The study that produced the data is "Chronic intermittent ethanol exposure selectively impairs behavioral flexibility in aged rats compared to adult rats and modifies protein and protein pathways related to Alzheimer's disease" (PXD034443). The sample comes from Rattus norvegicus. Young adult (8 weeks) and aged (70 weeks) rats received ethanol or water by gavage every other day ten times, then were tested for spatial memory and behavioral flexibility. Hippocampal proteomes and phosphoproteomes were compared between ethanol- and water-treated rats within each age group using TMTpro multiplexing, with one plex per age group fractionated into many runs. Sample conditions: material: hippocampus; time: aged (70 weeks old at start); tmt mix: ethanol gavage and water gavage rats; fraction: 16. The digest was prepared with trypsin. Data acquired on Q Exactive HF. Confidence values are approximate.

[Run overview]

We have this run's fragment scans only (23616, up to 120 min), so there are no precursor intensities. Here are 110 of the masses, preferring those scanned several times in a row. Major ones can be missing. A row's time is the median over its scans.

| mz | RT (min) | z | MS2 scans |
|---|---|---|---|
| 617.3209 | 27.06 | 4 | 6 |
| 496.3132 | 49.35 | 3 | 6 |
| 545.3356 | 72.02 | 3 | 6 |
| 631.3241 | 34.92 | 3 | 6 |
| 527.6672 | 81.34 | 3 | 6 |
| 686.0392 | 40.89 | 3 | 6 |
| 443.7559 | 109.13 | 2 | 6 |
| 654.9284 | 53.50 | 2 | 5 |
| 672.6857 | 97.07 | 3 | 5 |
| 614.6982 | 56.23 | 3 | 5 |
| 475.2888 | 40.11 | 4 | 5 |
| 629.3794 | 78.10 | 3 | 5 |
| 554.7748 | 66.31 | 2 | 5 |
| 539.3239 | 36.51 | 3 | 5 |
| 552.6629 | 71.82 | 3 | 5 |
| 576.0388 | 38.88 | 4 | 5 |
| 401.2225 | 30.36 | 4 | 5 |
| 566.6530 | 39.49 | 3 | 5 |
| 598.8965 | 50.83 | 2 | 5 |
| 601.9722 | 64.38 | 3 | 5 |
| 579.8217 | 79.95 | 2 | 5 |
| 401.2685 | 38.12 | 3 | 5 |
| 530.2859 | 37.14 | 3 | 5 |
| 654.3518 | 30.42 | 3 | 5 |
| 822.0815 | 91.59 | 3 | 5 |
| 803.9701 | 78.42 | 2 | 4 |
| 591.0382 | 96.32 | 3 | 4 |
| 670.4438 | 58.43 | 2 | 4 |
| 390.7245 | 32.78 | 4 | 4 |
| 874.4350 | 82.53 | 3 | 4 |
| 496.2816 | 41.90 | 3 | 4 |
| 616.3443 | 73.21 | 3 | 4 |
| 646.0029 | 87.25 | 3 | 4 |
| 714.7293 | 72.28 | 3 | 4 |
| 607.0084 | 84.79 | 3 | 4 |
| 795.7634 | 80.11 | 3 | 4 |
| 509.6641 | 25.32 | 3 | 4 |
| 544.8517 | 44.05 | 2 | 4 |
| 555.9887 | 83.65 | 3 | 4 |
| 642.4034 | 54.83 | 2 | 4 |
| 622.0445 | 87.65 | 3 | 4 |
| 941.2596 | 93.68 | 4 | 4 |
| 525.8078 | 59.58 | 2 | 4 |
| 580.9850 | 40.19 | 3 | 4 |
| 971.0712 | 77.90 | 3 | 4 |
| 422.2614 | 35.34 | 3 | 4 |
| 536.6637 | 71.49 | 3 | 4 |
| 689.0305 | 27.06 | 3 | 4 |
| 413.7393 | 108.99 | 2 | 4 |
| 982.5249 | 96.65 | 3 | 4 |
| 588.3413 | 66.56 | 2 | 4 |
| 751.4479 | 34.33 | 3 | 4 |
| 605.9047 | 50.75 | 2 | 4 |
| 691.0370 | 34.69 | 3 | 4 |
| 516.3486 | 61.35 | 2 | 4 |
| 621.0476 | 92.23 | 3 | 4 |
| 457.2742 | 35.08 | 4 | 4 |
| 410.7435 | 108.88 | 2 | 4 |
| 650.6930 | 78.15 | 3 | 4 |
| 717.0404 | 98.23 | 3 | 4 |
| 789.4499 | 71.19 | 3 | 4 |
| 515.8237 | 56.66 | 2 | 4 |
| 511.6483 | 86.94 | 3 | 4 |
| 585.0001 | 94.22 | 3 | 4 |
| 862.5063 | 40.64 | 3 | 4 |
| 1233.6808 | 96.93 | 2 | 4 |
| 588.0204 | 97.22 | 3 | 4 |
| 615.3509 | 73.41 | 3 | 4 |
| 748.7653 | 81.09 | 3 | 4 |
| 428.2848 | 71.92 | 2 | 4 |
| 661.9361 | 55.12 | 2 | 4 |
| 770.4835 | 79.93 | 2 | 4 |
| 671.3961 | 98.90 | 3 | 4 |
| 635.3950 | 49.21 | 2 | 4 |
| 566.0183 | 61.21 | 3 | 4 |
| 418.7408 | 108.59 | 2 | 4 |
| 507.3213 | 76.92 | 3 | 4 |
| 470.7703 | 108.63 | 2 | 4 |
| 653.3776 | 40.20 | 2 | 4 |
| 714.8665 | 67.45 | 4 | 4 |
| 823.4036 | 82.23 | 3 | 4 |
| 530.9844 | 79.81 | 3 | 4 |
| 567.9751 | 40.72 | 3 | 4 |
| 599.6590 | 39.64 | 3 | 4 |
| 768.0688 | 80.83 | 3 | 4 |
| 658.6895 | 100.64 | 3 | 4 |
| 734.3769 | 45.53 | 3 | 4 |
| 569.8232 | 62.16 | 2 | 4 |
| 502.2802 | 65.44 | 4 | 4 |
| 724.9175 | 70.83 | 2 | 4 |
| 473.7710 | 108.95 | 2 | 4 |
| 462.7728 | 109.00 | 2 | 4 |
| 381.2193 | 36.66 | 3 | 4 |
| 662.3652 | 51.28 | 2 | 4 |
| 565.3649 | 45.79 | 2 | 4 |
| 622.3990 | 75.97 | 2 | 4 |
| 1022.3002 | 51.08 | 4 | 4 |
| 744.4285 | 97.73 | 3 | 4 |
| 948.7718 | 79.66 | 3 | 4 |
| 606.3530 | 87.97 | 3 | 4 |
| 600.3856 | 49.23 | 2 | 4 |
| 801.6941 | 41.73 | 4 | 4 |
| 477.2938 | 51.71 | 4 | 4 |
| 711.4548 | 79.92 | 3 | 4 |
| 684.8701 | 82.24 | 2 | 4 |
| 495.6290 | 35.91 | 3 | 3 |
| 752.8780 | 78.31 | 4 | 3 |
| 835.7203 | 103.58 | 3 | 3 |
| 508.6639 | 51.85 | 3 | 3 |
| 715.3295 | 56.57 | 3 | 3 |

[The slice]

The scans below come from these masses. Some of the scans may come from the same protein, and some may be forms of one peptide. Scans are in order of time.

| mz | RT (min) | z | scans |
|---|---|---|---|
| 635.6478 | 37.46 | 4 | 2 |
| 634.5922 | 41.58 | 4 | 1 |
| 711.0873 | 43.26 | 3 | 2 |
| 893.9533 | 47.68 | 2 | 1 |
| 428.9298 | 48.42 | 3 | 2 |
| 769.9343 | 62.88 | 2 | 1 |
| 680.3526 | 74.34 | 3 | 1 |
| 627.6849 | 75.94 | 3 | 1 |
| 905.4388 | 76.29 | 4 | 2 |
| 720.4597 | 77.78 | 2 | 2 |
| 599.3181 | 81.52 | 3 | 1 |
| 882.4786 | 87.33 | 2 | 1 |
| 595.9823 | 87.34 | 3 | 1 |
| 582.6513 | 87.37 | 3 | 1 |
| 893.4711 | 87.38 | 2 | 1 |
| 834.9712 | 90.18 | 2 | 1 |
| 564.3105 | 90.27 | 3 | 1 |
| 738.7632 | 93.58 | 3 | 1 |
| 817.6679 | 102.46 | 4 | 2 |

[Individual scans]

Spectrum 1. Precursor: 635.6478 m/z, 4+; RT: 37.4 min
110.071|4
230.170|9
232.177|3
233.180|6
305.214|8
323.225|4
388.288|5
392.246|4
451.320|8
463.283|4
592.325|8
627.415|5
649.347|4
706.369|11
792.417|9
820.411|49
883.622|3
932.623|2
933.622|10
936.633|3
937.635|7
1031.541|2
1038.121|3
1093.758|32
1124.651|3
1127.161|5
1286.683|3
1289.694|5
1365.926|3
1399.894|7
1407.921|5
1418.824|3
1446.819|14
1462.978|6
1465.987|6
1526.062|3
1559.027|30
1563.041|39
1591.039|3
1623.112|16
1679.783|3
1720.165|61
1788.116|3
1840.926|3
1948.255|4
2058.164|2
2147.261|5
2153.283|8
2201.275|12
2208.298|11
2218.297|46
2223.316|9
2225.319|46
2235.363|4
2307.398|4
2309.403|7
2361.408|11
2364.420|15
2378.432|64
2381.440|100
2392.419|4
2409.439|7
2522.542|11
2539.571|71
Proposed peptide: (+304.21)-SAEGGNPPK(+304.21)PLK(+304.21)K(+304.21)
Estimated confidence: 99%
Peaks accounted for:
tag ion 305.214
b1 392.246
y1 451.320
b2 463.283
b3 592.325
int(PPK(+304.21)) 627.415
b4 649.347
b5 706.369
a6 792.417
b6 820.411
y2 883.622
y4 1093.758
a9 1418.824
b9 1446.819
y5 1526.062
y6 1623.112
y7 1720.165
y10 1948.255
prec 2539.571

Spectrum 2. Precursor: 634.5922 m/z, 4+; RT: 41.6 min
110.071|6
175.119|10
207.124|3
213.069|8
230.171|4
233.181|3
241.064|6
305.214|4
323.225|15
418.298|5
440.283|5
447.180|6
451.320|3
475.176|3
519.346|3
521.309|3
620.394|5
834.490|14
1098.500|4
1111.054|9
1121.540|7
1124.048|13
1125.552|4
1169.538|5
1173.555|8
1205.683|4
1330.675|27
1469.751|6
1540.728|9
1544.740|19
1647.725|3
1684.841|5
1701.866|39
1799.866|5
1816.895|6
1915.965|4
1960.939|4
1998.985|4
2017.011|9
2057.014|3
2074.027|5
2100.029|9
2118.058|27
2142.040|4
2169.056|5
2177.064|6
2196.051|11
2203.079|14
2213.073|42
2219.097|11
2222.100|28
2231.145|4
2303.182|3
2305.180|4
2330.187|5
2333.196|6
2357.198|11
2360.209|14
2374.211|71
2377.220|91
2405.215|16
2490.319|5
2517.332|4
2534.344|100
Proposed peptide: no peptide assigned

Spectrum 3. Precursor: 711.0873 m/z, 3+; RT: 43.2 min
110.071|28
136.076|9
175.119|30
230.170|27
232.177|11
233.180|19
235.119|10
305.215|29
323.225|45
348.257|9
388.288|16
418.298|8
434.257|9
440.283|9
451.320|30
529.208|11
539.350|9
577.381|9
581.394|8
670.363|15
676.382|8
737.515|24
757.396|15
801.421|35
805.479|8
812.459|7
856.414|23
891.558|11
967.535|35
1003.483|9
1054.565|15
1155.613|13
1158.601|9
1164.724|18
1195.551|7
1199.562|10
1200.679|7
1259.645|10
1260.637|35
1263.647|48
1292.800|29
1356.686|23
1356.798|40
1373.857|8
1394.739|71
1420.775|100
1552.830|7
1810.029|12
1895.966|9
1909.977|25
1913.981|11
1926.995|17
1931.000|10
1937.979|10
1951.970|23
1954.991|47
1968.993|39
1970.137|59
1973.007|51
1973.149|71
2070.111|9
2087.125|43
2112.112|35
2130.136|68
Proposed peptide: (+304.21)-K(+304.21)PAATSPLSPVANGGR
Estimated confidence: 90%
Peaks accounted for:
y1 175.119
tag ion 305.215
b5++ 539.350
y7 670.363
b1 737.515
y8 757.396
y10 967.535
y11 1054.565
y12 1155.613
b6 1164.724
y15 1394.739

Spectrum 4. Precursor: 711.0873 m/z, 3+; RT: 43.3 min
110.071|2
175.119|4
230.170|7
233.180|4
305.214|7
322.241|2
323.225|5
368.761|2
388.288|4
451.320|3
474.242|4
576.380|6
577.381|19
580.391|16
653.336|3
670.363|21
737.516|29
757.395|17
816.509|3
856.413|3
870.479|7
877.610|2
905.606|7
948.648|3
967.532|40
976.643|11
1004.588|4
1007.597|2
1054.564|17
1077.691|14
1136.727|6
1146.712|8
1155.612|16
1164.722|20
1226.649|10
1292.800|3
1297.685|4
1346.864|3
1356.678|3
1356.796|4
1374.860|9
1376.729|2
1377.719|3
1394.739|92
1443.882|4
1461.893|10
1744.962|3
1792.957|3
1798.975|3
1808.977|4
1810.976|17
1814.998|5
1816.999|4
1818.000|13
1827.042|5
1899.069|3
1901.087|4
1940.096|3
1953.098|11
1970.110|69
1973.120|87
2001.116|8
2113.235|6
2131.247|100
The same precursor as scan 3 and at about the same time. The peaks in common include that scan's b6, y1, y7, y8, y10, y11, y12 and y15.
Proposed peptide: (+304.21)-K(+304.21)PAATSPLSPVANGGR
Estimated confidence: 99%
Peaks accounted for:
y1 175.119
tag ion 305.214
y5 474.242
y7-NH3 653.336
y7 670.363
b1 737.516
y8 757.395
y9 870.479
a3 877.610
b3 905.606
a4 948.648
y10 967.532
b4 976.643
y11 1054.564
b5 1077.691
a6 1136.727
b6-H2O 1146.712
y12 1155.612
b6 1164.722
y13 1226.649
y14 1297.685
a8 1346.864
b8 1374.860
y15-H2O 1376.729
y15-NH3 1377.719
y15 1394.739
b9-H2O 1443.882
b9 1461.893
b15-NH3 1940.096
prec 2131.247

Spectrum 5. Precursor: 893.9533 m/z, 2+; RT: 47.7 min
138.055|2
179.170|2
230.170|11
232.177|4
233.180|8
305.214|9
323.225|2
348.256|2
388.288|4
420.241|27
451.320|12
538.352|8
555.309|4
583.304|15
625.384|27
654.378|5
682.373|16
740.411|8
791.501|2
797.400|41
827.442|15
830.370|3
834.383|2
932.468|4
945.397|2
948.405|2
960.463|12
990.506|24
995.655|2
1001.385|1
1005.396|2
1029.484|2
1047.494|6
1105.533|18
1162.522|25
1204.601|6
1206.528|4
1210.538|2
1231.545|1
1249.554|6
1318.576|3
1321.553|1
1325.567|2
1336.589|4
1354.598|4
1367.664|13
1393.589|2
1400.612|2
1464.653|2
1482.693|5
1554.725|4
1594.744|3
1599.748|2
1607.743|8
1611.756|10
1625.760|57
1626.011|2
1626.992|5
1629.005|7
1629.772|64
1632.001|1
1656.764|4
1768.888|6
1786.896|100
Proposed peptide: (+304.21)-DYVDYSDSSK(+304.21)
Estimated confidence: 99%
Peaks accounted for:
tag ion 305.214
b1 420.241
y1 451.320
y2 538.352
a2 555.309
b2 583.304
y3 625.384
a3 654.378
b3 682.373
y4 740.411
b4 797.400
y5 827.442
a5 932.468
b5 960.463
y6 990.506
b6-H2O 1029.484
b6 1047.494
y7 1105.533
b7 1162.522
y8 1204.601
b8-H2O 1231.545
b8 1249.554
b9-H2O 1318.576
b9 1336.589
y9 1367.664
prec 1786.896

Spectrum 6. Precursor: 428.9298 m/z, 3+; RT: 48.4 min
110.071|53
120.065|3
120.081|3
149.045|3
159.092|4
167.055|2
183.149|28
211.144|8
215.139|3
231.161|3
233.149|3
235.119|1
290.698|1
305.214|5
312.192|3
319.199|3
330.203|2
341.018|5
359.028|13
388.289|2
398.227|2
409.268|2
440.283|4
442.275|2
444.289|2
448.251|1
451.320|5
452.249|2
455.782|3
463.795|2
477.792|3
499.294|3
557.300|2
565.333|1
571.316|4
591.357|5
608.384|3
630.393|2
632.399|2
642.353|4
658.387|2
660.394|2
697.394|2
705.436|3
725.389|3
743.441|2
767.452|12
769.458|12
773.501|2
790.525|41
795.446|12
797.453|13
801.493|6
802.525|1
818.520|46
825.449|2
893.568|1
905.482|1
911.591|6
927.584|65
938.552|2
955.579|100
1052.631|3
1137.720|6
Proposed peptide: not identified

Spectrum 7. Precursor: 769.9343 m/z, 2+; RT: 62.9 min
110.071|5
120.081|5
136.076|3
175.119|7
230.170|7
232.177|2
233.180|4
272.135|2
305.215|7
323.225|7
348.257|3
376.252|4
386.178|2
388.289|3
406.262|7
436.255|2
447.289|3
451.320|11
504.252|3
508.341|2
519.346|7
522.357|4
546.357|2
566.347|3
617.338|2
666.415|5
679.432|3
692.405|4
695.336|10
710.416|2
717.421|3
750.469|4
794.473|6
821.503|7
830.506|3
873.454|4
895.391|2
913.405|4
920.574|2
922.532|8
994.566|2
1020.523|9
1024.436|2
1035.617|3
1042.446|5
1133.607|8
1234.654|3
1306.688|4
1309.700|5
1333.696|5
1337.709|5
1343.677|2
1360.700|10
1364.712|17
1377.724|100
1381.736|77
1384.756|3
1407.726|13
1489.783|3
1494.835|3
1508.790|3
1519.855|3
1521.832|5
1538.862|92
Proposed peptide: (+304.21)-TIFQQITNNR
Estimated confidence: 90%
Peaks accounted for:
immonium F 120.081
y1 175.119
y2-NH3 272.135
tag ion 305.215
y3-NH3 386.178
b1 406.262
y4 504.252
b2 519.346
y5 617.338
b3 666.415
b4 794.473
y7 873.454
b5 922.532
y8 1020.523
b6 1035.617
y9 1133.607
prec 1538.862

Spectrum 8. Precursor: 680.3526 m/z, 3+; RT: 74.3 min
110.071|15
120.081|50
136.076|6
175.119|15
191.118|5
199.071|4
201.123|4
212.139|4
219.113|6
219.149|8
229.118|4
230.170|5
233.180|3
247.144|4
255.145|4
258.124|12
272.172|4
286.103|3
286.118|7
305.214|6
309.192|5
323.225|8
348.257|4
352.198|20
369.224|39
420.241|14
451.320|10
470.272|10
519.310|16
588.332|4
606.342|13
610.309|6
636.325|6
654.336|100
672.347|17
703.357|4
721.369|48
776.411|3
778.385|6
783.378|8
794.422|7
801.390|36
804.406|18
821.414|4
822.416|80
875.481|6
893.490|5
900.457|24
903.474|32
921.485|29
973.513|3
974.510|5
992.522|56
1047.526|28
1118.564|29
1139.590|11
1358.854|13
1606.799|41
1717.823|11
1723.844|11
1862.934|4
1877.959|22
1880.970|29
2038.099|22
Proposed peptide: (+304.21)-DVSDTVAFVEW(+15.99)TPPR
Estimated confidence: 90%
Peaks accounted for:
immonium F 120.081
y1 175.119
int(AF-CO) 191.118
int(TV) 201.123
int(AF) 219.113
int(FV-CO) 219.149
int(VE) 229.118
int(FV) 247.144
y2-NH3 255.145
y2 272.172
tag ion 305.214
y3-NH3 352.198
y3 369.224
b1 420.241
y4 470.272
b2 519.310
b3-H2O 588.332
b3 606.342
y5-H2O 654.336
y5 672.347
b4-H2O 703.357
b4 721.369
y6-H2O 783.378
a5 794.422
y6 801.390
b5-H2O 804.406
b5 822.416
a6 893.490
y7 900.457
b6-H2O 903.474
b6 921.485
b7-H2O 974.510
b7 992.522
y8 1047.526
y9 1118.564
b8 1139.590

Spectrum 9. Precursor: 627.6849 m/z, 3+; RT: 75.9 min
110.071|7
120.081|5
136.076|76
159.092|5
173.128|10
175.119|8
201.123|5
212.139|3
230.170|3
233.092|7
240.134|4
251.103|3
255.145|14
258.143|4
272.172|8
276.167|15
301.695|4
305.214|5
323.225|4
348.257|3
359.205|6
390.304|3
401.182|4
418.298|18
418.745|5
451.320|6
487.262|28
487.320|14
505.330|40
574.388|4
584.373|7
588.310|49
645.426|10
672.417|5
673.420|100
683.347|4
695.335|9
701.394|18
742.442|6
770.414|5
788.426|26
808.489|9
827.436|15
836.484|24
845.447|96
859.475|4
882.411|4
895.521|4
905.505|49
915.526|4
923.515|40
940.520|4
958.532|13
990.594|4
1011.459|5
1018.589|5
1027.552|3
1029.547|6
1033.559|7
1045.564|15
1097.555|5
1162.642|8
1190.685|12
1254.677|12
Proposed peptide: (+304.21)-LSPAYSLGSLTGASPR
Estimated confidence: 99%
Peaks accounted for:
immonium Y 136.076
int(SL-CO) 173.128
y1 175.119
int(SL) 201.123
int(YS-H2O) 233.092
int(SLG-H2O) 240.134
int(YS) 251.103
y2-NH3 255.145
int(SLG) 258.143
y2 272.172
tag ion 305.214
y3 359.205
a1 390.304
b1 418.298
y5 487.262
b2-H2O 487.320
b2 505.330
a3 574.388
b3-H2O 584.373
y6 588.310
a4 645.426
b4 673.420
y7 701.394
y8-H2O 770.414
y8 788.426
a5 808.489
y9-H2O 827.436
b5 836.484
y9 845.447
a6 895.521
b6-H2O 905.505
b6 923.515
y10-H2O 940.520
y10 958.532
b7-H2O 1018.589
y11-H2O 1027.552
y11 1045.564
b9-H2O 1162.642

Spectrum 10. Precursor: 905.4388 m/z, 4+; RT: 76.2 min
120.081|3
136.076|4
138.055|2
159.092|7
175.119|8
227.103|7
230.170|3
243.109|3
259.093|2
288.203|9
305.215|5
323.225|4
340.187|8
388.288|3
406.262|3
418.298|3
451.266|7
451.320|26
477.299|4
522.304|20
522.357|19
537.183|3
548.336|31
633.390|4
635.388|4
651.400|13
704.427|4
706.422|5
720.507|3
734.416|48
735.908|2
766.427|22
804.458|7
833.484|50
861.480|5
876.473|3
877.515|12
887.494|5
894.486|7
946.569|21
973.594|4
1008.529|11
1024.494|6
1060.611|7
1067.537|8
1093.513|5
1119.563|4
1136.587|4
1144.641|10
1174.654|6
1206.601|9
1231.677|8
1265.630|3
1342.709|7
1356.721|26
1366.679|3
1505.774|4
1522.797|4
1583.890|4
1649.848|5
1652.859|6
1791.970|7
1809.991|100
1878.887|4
Proposed peptide: (+304.21)-TAAWVLNNGQYEEDVEETEQNQDEAK(+304.21)
Estimated confidence: 99%
Peaks accounted for:
immonium Y 136.076
immonium W 159.092
int(QN) 243.109
int(EE) 259.093
tag ion 305.215
b1 406.262
y1 451.320
b2 477.299
y2 522.357
int(YEED) 537.183
b3 548.336
y3-H2O 633.390
y3 651.400
a4 706.422
b4 734.416
y4 766.427
b5 833.484
y5-H2O 876.473
y5 894.486
b6 946.569
y6 1008.529
b7 1060.611
y7-NH3 1119.563
y7 1136.587
b8 1174.654
b9 1231.677
y8 1265.630
b10-NH3 1342.709
y9 1366.679
b11-NH3 1505.774
b11 1522.797
b14-NH3 1878.887

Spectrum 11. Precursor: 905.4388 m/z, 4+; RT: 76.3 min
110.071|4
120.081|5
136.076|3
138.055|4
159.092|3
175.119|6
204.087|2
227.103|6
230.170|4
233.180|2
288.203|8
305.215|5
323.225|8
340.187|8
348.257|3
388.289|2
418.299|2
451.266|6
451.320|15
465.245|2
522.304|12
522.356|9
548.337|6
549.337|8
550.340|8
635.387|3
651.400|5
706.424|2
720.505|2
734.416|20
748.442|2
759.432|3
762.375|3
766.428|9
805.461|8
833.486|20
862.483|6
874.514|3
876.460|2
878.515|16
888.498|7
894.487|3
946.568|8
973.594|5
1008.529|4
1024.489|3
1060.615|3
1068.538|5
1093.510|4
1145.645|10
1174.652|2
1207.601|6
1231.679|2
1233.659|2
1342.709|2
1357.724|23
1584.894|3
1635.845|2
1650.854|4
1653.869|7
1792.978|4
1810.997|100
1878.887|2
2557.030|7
Same precursor as scan 10 and at about the same time. Recurring here: scan 10's b8, b9, y1, y2, y3, y4, y5 and y6.
Proposed peptide: (+304.21)-TAAWVLNNGQYEEDVEETEQNQDEAK(+304.21)
Estimated confidence: 99%
Peaks accounted for:
immonium Y 136.076
immonium W 159.092
tag ion 305.215
y1 451.320
y2 522.356
b3 548.337
y3 651.400
a4 706.424
b4 734.416
y4 766.428
b5 833.486
y5 894.487
b6 946.568
y6 1008.529
b7 1060.615
b8 1174.652
b9 1231.679
b10-NH3 1342.709
b14-NH3 1878.887

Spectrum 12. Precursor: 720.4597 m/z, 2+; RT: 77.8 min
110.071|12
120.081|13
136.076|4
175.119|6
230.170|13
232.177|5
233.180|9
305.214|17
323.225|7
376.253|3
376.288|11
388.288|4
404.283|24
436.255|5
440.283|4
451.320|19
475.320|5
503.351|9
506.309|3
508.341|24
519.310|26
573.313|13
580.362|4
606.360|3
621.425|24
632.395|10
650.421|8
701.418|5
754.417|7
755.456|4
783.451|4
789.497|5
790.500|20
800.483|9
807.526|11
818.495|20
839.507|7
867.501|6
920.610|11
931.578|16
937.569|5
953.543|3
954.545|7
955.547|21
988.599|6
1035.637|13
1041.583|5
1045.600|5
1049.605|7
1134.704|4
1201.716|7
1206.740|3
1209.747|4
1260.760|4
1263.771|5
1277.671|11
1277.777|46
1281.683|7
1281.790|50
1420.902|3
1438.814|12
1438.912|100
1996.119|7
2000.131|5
Proposed peptide: (+304.21)-VDLSVLGK(+304.21) at M+1
Estimated confidence: 85%
Next best: (+304.21)-VVFPLEK(+304.21) - 10%
Fragments explained for the leading candidate:
tag ion 305.214
a1 376.288
b1 404.283
y1 451.320
y2 508.341
b2 519.310
y3 621.425
b3 632.395
b4-H2O 701.418
y5-NH3 790.500
b5-H2O 800.483
y5 807.526
b5 818.495
y6 920.610
b6 931.578
b7 988.599
y7 1035.637
prec 1438.912

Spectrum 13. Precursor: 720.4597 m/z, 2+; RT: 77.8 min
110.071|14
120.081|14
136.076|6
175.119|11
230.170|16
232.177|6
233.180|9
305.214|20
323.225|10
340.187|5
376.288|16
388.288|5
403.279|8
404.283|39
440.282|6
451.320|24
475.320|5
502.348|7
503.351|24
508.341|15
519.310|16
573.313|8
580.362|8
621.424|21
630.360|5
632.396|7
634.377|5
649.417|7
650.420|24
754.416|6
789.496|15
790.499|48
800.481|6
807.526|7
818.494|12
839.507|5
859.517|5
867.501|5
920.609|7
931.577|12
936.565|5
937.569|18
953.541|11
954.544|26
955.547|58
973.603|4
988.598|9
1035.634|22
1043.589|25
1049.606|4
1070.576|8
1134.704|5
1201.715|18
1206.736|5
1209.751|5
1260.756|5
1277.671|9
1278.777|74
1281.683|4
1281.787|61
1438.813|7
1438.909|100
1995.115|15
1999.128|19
Proposed peptide: (+304.21)-VDLSVLGK(+304.21) at M+1
Estimated confidence: 85%
Next best: (+304.21)-VVFPLEK(+304.21) - 10%
Fragments explained for the leading candidate:
tag ion 305.214
a1 376.288
b1 404.283
y1 451.320
y2 508.341
b2 519.310
y3 621.424
b3 632.396
y5-NH3 790.499
b5-H2O 800.481
y5 807.526
b5 818.494
y6 920.609
b6 931.577
b7 988.598
y7 1035.634
prec 1438.909

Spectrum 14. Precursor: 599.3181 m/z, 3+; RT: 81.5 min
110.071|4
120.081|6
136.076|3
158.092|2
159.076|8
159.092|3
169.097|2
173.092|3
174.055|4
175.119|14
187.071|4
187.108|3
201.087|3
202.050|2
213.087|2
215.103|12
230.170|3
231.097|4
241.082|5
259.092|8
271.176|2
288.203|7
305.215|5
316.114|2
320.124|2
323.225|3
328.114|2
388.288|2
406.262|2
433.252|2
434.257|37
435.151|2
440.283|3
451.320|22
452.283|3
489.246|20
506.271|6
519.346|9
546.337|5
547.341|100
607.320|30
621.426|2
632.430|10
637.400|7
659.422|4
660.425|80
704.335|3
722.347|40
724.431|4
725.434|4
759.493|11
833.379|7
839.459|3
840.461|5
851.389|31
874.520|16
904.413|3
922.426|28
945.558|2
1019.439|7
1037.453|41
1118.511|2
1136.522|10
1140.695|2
Proposed peptide: (+304.21)-ELIVDAEDTW(+31.99)IR
Estimated confidence: 90%
Peaks accounted for:
y1-NH3 158.092
int(DA-CO) 159.076
immonium W 159.092
int(AE-CO) 173.092
y1 175.119
int(DA) 187.071
int(VD-CO) 187.108
int(AE) 201.087
int(VD) 215.103
y2-NH3 271.176
y2 288.203
tag ion 305.215
int(DAE) 316.114
int(TW(+31.99)) 320.124
a1 406.262
b1 434.257
int(DTW(+31.99)) 435.151
y3-NH3 489.246
y3 506.271
a2 519.346
b2 547.341
y4 607.320
a3 632.430
b3 660.425
y5-H2O 704.335
y5 722.347
b4 759.493
y6-H2O 833.379
y6 851.389
b5 874.520
y7-H2O 904.413
y7 922.426
b6 945.558
y8-H2O 1019.439
y8 1037.453
y9-H2O 1118.511
y9 1136.522

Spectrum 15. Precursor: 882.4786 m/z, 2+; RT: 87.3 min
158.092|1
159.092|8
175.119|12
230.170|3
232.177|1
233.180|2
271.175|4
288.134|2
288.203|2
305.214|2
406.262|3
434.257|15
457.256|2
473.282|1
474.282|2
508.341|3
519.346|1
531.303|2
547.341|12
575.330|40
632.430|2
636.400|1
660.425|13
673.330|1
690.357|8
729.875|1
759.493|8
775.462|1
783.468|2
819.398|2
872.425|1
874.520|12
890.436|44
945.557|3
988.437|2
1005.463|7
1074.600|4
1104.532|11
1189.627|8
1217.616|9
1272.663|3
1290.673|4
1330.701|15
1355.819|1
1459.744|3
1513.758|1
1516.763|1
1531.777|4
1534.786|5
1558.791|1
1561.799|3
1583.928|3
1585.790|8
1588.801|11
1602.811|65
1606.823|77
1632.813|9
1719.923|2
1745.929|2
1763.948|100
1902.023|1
Relative to scan 14, the neutral mass is about 31.99 Da lighter. Shared peaks include scan 14's b1, b2, b3, b4, b5, b6, y1 and y2. Shifted by that mass: scan 14's y3 to 474.282, y4 to 575.330, y5 to 690.357, y6 to 819.398, y7 to 890.436.
Proposed peptide: (+304.21)-ELIVDAEDTWIR
Estimated confidence: 99%
Peaks accounted for:
y1-NH3 158.092
immonium W 159.092
y1 175.119
y2-NH3 271.175
int(TW) 288.134
y2 288.203
tag ion 305.214
a1 406.262
b1 434.257
y3-NH3 457.256
y3 474.282
a2 519.346
b2 547.341
y4 575.330
a3 632.430
b3 660.425
y5-NH3 673.330
y5 690.357
b4 759.493
y6 819.398
y7-H2O 872.425
b5 874.520
y7 890.436
b6 945.557
y8-NH3 988.437
y8 1005.463
b7 1074.600
y9 1104.532
b8 1189.627
y10 1217.616
b9-H2O 1272.663
b9 1290.673
y11 1330.701
prec 1763.948

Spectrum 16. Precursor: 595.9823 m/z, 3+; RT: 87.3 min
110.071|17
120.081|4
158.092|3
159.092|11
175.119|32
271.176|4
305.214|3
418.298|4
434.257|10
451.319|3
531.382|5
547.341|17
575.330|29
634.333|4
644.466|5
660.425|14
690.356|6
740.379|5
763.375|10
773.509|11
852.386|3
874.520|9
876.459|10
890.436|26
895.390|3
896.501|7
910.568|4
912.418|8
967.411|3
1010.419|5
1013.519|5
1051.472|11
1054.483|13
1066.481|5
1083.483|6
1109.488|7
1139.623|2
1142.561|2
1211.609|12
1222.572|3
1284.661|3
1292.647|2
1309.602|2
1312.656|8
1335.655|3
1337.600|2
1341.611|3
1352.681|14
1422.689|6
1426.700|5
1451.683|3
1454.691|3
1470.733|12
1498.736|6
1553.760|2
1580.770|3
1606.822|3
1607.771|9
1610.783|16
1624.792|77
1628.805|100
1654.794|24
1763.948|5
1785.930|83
Against scan 15, this peptide measures about 21.98 Da heavier. Shared peaks include scan 15's b1, b2, b3, y1, y4, y5 and y7. Moved by the same mass: that scan's b5 to 896.501, b8 to 1211.609, b9 to 1312.656, y11 to 1352.681.
Proposed peptide: (+304.21)-ELIVDAEDTWIR plus a sodium ion in place of a proton (+21.982 Da), site not determined
Estimated confidence: 90%
Peaks accounted for:
y1-NH3 158.092
immonium W 159.092
y1 175.119
y2-NH3 271.176
tag ion 305.214
b1 434.257
b2 547.341
y4 575.330
b3 660.425
y5 690.356
y7 890.436
b5 896.501
y8-NH3 1010.419
y9-NH3 1109.488
b8 1211.609
y10-NH3 1222.572
a9 1284.661
b9 1312.656
y11-NH3 1335.655
y11 1352.681
a10 1470.733
b10 1498.736
prec 1785.930

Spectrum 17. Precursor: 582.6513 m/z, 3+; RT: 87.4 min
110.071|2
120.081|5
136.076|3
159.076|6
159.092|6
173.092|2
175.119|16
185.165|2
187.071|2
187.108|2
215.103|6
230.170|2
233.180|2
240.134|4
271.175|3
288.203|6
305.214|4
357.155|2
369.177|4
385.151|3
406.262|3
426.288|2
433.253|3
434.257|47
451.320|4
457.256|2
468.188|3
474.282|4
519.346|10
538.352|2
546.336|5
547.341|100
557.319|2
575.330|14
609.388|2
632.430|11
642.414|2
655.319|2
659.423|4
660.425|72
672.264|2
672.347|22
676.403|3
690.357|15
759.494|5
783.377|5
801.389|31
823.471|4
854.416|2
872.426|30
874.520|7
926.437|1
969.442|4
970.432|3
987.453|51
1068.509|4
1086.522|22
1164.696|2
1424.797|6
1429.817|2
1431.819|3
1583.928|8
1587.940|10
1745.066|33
Relative to scan 15, the neutral mass is about 18.01 Da lighter. The peaks in common include scan 15's b2, b3, b4, b5, y1, y2, y3 and y4. Shifted by that mass: that scan's y5 to 672.347, y6 to 801.389, y7 to 872.426, y8 to 987.453, y9 to 1086.522.
Proposed peptide: (+304.21)-ELIVDAED(-18.01)TWIR
Estimated confidence: 50%
Next best: (+304.21)-ELIVDAE(-18.01)DTWIR - 35%
Fragments explained for the leading candidate:
int(DA-CO) 159.076
immonium W 159.092
y1 175.119
int(DA) 187.071
int(VD-CO) 187.108
int(VD) 215.103
y2-NH3 271.175
y2 288.203
tag ion 305.214
int(D(-18.01)TW) 385.151
a1 406.262
b1 434.257
y3-NH3 457.256
y3 474.282
a2 519.346
b2 547.341
y4-H2O 557.319
y4 575.330
a3 632.430
b3-H2O 642.414
y5-NH3 655.319
b3 660.425
y5 672.347
b4 759.494
y6-H2O 783.377
y6 801.389
y7-H2O 854.416
y7 872.426
b5 874.520
y8-H2O 969.442
y8-NH3 970.432
y8 987.453
y9-H2O 1068.509
y9 1086.522

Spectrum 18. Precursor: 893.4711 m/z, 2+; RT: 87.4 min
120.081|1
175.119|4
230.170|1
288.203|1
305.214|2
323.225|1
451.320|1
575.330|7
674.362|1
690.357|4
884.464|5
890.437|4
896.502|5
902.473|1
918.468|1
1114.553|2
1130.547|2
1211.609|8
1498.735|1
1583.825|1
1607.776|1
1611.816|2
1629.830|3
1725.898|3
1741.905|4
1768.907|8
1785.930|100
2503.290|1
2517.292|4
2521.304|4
Proposed peptide: (+304.21)-ELIVDAEDTWIR, carrying a sodium ion in place of a proton (+21.982 Da) at an undetermined site
Estimated confidence: 40%
Peaks accounted for:
y1 175.119
y2 288.203
tag ion 305.214
y4 575.330
y5 690.357
prec-H2O++ 884.464
y7 890.437
b5 896.502
b8 1211.609
b10 1498.735
a11 1583.825
b11 1611.816
prec 1785.930

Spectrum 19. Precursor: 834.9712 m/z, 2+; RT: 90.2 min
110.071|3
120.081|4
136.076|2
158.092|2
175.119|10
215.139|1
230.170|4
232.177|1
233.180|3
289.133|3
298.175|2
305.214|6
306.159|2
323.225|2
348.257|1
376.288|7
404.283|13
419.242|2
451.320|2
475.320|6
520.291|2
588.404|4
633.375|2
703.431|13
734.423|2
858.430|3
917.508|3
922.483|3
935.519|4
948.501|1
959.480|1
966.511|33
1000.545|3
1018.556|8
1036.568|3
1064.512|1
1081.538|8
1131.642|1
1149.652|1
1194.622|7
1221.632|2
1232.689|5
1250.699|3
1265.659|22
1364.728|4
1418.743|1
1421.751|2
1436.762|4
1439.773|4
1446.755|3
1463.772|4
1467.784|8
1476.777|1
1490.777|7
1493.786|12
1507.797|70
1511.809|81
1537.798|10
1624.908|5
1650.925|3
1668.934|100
Proposed peptide: (+304.21)-VALDMTTLTIMR
Estimated confidence: 99%
Peaks accounted for:
y1-NH3 158.092
y1 175.119
y2-NH3 289.133
tag ion 305.214
y2 306.159
a1 376.288
b1 404.283
y3 419.242
b2 475.320
y4 520.291
b3 588.404
y5 633.375
b4 703.431
y6 734.423
b6-H2O 917.508
b6 935.519
y8-H2O 948.501
y8 966.511
b7-H2O 1018.556
b7 1036.568
y9-NH3 1064.512
y9 1081.538
b8-H2O 1131.642
b8 1149.652
y10 1194.622
b9-H2O 1232.689
b9 1250.699
y11 1265.659
prec 1668.934

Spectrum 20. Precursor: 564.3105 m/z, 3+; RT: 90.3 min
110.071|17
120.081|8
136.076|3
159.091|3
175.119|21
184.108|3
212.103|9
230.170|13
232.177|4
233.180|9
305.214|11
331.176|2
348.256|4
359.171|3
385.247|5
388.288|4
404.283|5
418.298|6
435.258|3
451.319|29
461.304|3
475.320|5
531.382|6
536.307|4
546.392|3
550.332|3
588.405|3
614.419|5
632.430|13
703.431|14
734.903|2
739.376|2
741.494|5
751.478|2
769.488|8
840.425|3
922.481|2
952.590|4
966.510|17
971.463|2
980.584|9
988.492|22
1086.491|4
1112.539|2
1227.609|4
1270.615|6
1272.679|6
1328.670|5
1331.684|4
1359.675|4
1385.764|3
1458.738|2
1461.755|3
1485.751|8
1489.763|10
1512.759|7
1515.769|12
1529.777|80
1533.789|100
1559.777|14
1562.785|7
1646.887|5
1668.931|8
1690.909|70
Proposed peptide: (+304.21)-VALDMTTLTIMR with a sodium ion in place of a proton (+21.982 Da) (unlocalised)
Estimated confidence: 40%
Next best: (+304.21)-LVALSC(+57.02)HGSRMR - 10%
Fragments explained for the leading candidate:
y1 175.119
tag ion 305.214
b1 404.283
b2 475.320
b3 588.405
y8 966.510
y9-NH3 1086.491
y11-NH3 1270.615
b9 1272.679
b10 1385.764
prec 1690.909

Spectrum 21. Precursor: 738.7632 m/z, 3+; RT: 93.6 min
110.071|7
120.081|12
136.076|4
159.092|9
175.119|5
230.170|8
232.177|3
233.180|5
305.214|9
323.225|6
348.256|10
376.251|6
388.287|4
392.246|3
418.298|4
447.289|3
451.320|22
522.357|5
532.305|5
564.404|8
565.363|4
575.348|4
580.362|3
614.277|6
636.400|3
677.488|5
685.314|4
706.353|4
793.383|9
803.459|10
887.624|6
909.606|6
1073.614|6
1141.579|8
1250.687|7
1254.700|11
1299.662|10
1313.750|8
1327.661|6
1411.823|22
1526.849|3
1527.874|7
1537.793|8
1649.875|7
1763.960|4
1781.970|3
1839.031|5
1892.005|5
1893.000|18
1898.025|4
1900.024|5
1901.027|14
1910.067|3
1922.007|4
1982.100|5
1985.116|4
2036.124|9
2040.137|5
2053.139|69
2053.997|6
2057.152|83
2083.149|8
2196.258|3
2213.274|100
Proposed peptide: unknown

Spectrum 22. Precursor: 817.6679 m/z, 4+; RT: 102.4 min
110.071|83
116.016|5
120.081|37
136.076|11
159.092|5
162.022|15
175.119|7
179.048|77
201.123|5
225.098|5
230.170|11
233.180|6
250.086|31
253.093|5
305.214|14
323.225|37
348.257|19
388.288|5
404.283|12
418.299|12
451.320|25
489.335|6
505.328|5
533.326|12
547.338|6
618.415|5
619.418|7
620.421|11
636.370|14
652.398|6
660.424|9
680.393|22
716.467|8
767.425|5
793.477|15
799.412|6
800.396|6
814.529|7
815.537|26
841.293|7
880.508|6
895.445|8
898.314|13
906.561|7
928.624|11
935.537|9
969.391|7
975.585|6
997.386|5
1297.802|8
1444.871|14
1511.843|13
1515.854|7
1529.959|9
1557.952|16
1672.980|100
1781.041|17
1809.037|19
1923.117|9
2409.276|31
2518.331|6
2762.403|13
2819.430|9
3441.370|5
Proposed peptide: no confident match

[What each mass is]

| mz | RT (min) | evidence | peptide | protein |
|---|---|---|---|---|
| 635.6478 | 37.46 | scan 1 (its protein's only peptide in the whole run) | (+304.21)-SAEGGNPPK(+304.21)PLK(+304.21)K(+304.21) | Rb1 (rests on one peptide) |
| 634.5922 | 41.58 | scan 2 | unknown | - |
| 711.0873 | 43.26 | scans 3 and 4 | (+304.21)-K(+304.21)PAATSPLSPVANGGR | Phldb1 |
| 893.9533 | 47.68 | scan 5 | (+304.21)-DYVDYSDSSK(+304.21) | Dkc1 |
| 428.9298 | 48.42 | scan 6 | unknown | - |
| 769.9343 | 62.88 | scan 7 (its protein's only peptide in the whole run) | (+304.21)-TIFQQITNNR | Fbxo10 (rests on one peptide) |
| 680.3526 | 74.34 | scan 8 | (+304.21)-DVSDTVAFVEW(+15.99)TPPR | Tnr |
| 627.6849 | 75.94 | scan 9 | (+304.21)-LSPAYSLGSLTGASPR | Phldb1 |
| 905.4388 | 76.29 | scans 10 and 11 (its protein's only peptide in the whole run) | (+304.21)-TAAWVLNNGQYEEDVEETEQNQDEAK(+304.21) | Rasal2 (rests on one peptide) |
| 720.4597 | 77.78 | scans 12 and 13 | (+304.21)-VDLSVLGK(+304.21) at M+1 | a variant or close relative of Pgm1 |
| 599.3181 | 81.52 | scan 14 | (+304.21)-ELIVDAEDTW(+31.99)IR | Tnr |
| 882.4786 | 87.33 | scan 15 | (+304.21)-ELIVDAEDTWIR | Tnr |
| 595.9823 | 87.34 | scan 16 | (+304.21)-ELIVDAEDTWIR with a sodium ion in place of a proton (+21.982 Da) (unlocalised) | Tnr |
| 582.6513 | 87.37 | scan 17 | (+304.21)-ELIVDAED(-18.01)TWIR (site uncertain) | Tnr |
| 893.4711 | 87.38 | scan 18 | (+304.21)-ELIVDAEDTWIR with a sodium ion in place of a proton (+21.982 Da) (unlocalised) (only a guess) | Tnr, if the peptide is right |
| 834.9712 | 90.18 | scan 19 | (+304.21)-VALDMTTLTIMR | Psmc6 |
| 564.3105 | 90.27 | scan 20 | (+304.21)-VALDMTTLTIMR plus a sodium ion in place of a proton (+21.982 Da), site not determined (only a guess) | Psmc6, if the peptide is right |
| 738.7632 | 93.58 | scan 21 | unknown | - |
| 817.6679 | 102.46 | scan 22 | unknown | - |

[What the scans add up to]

- Scans 3, 4 and 9: 2 peptides of Pleckstrin homology-like domain, family B, member 1 (Phldb1, A0ABK0LXJ5). These scans cover residues 330-345 and 654-669 of its 1548 residues.
- Scans 8, 14, 15, 16 and 17: 2 peptides of Tenascin-R (Tnr, Q05546). These scans cover residues 513-527 and 1082-1093 of its 1356 residues. Scan 18 may belong here too.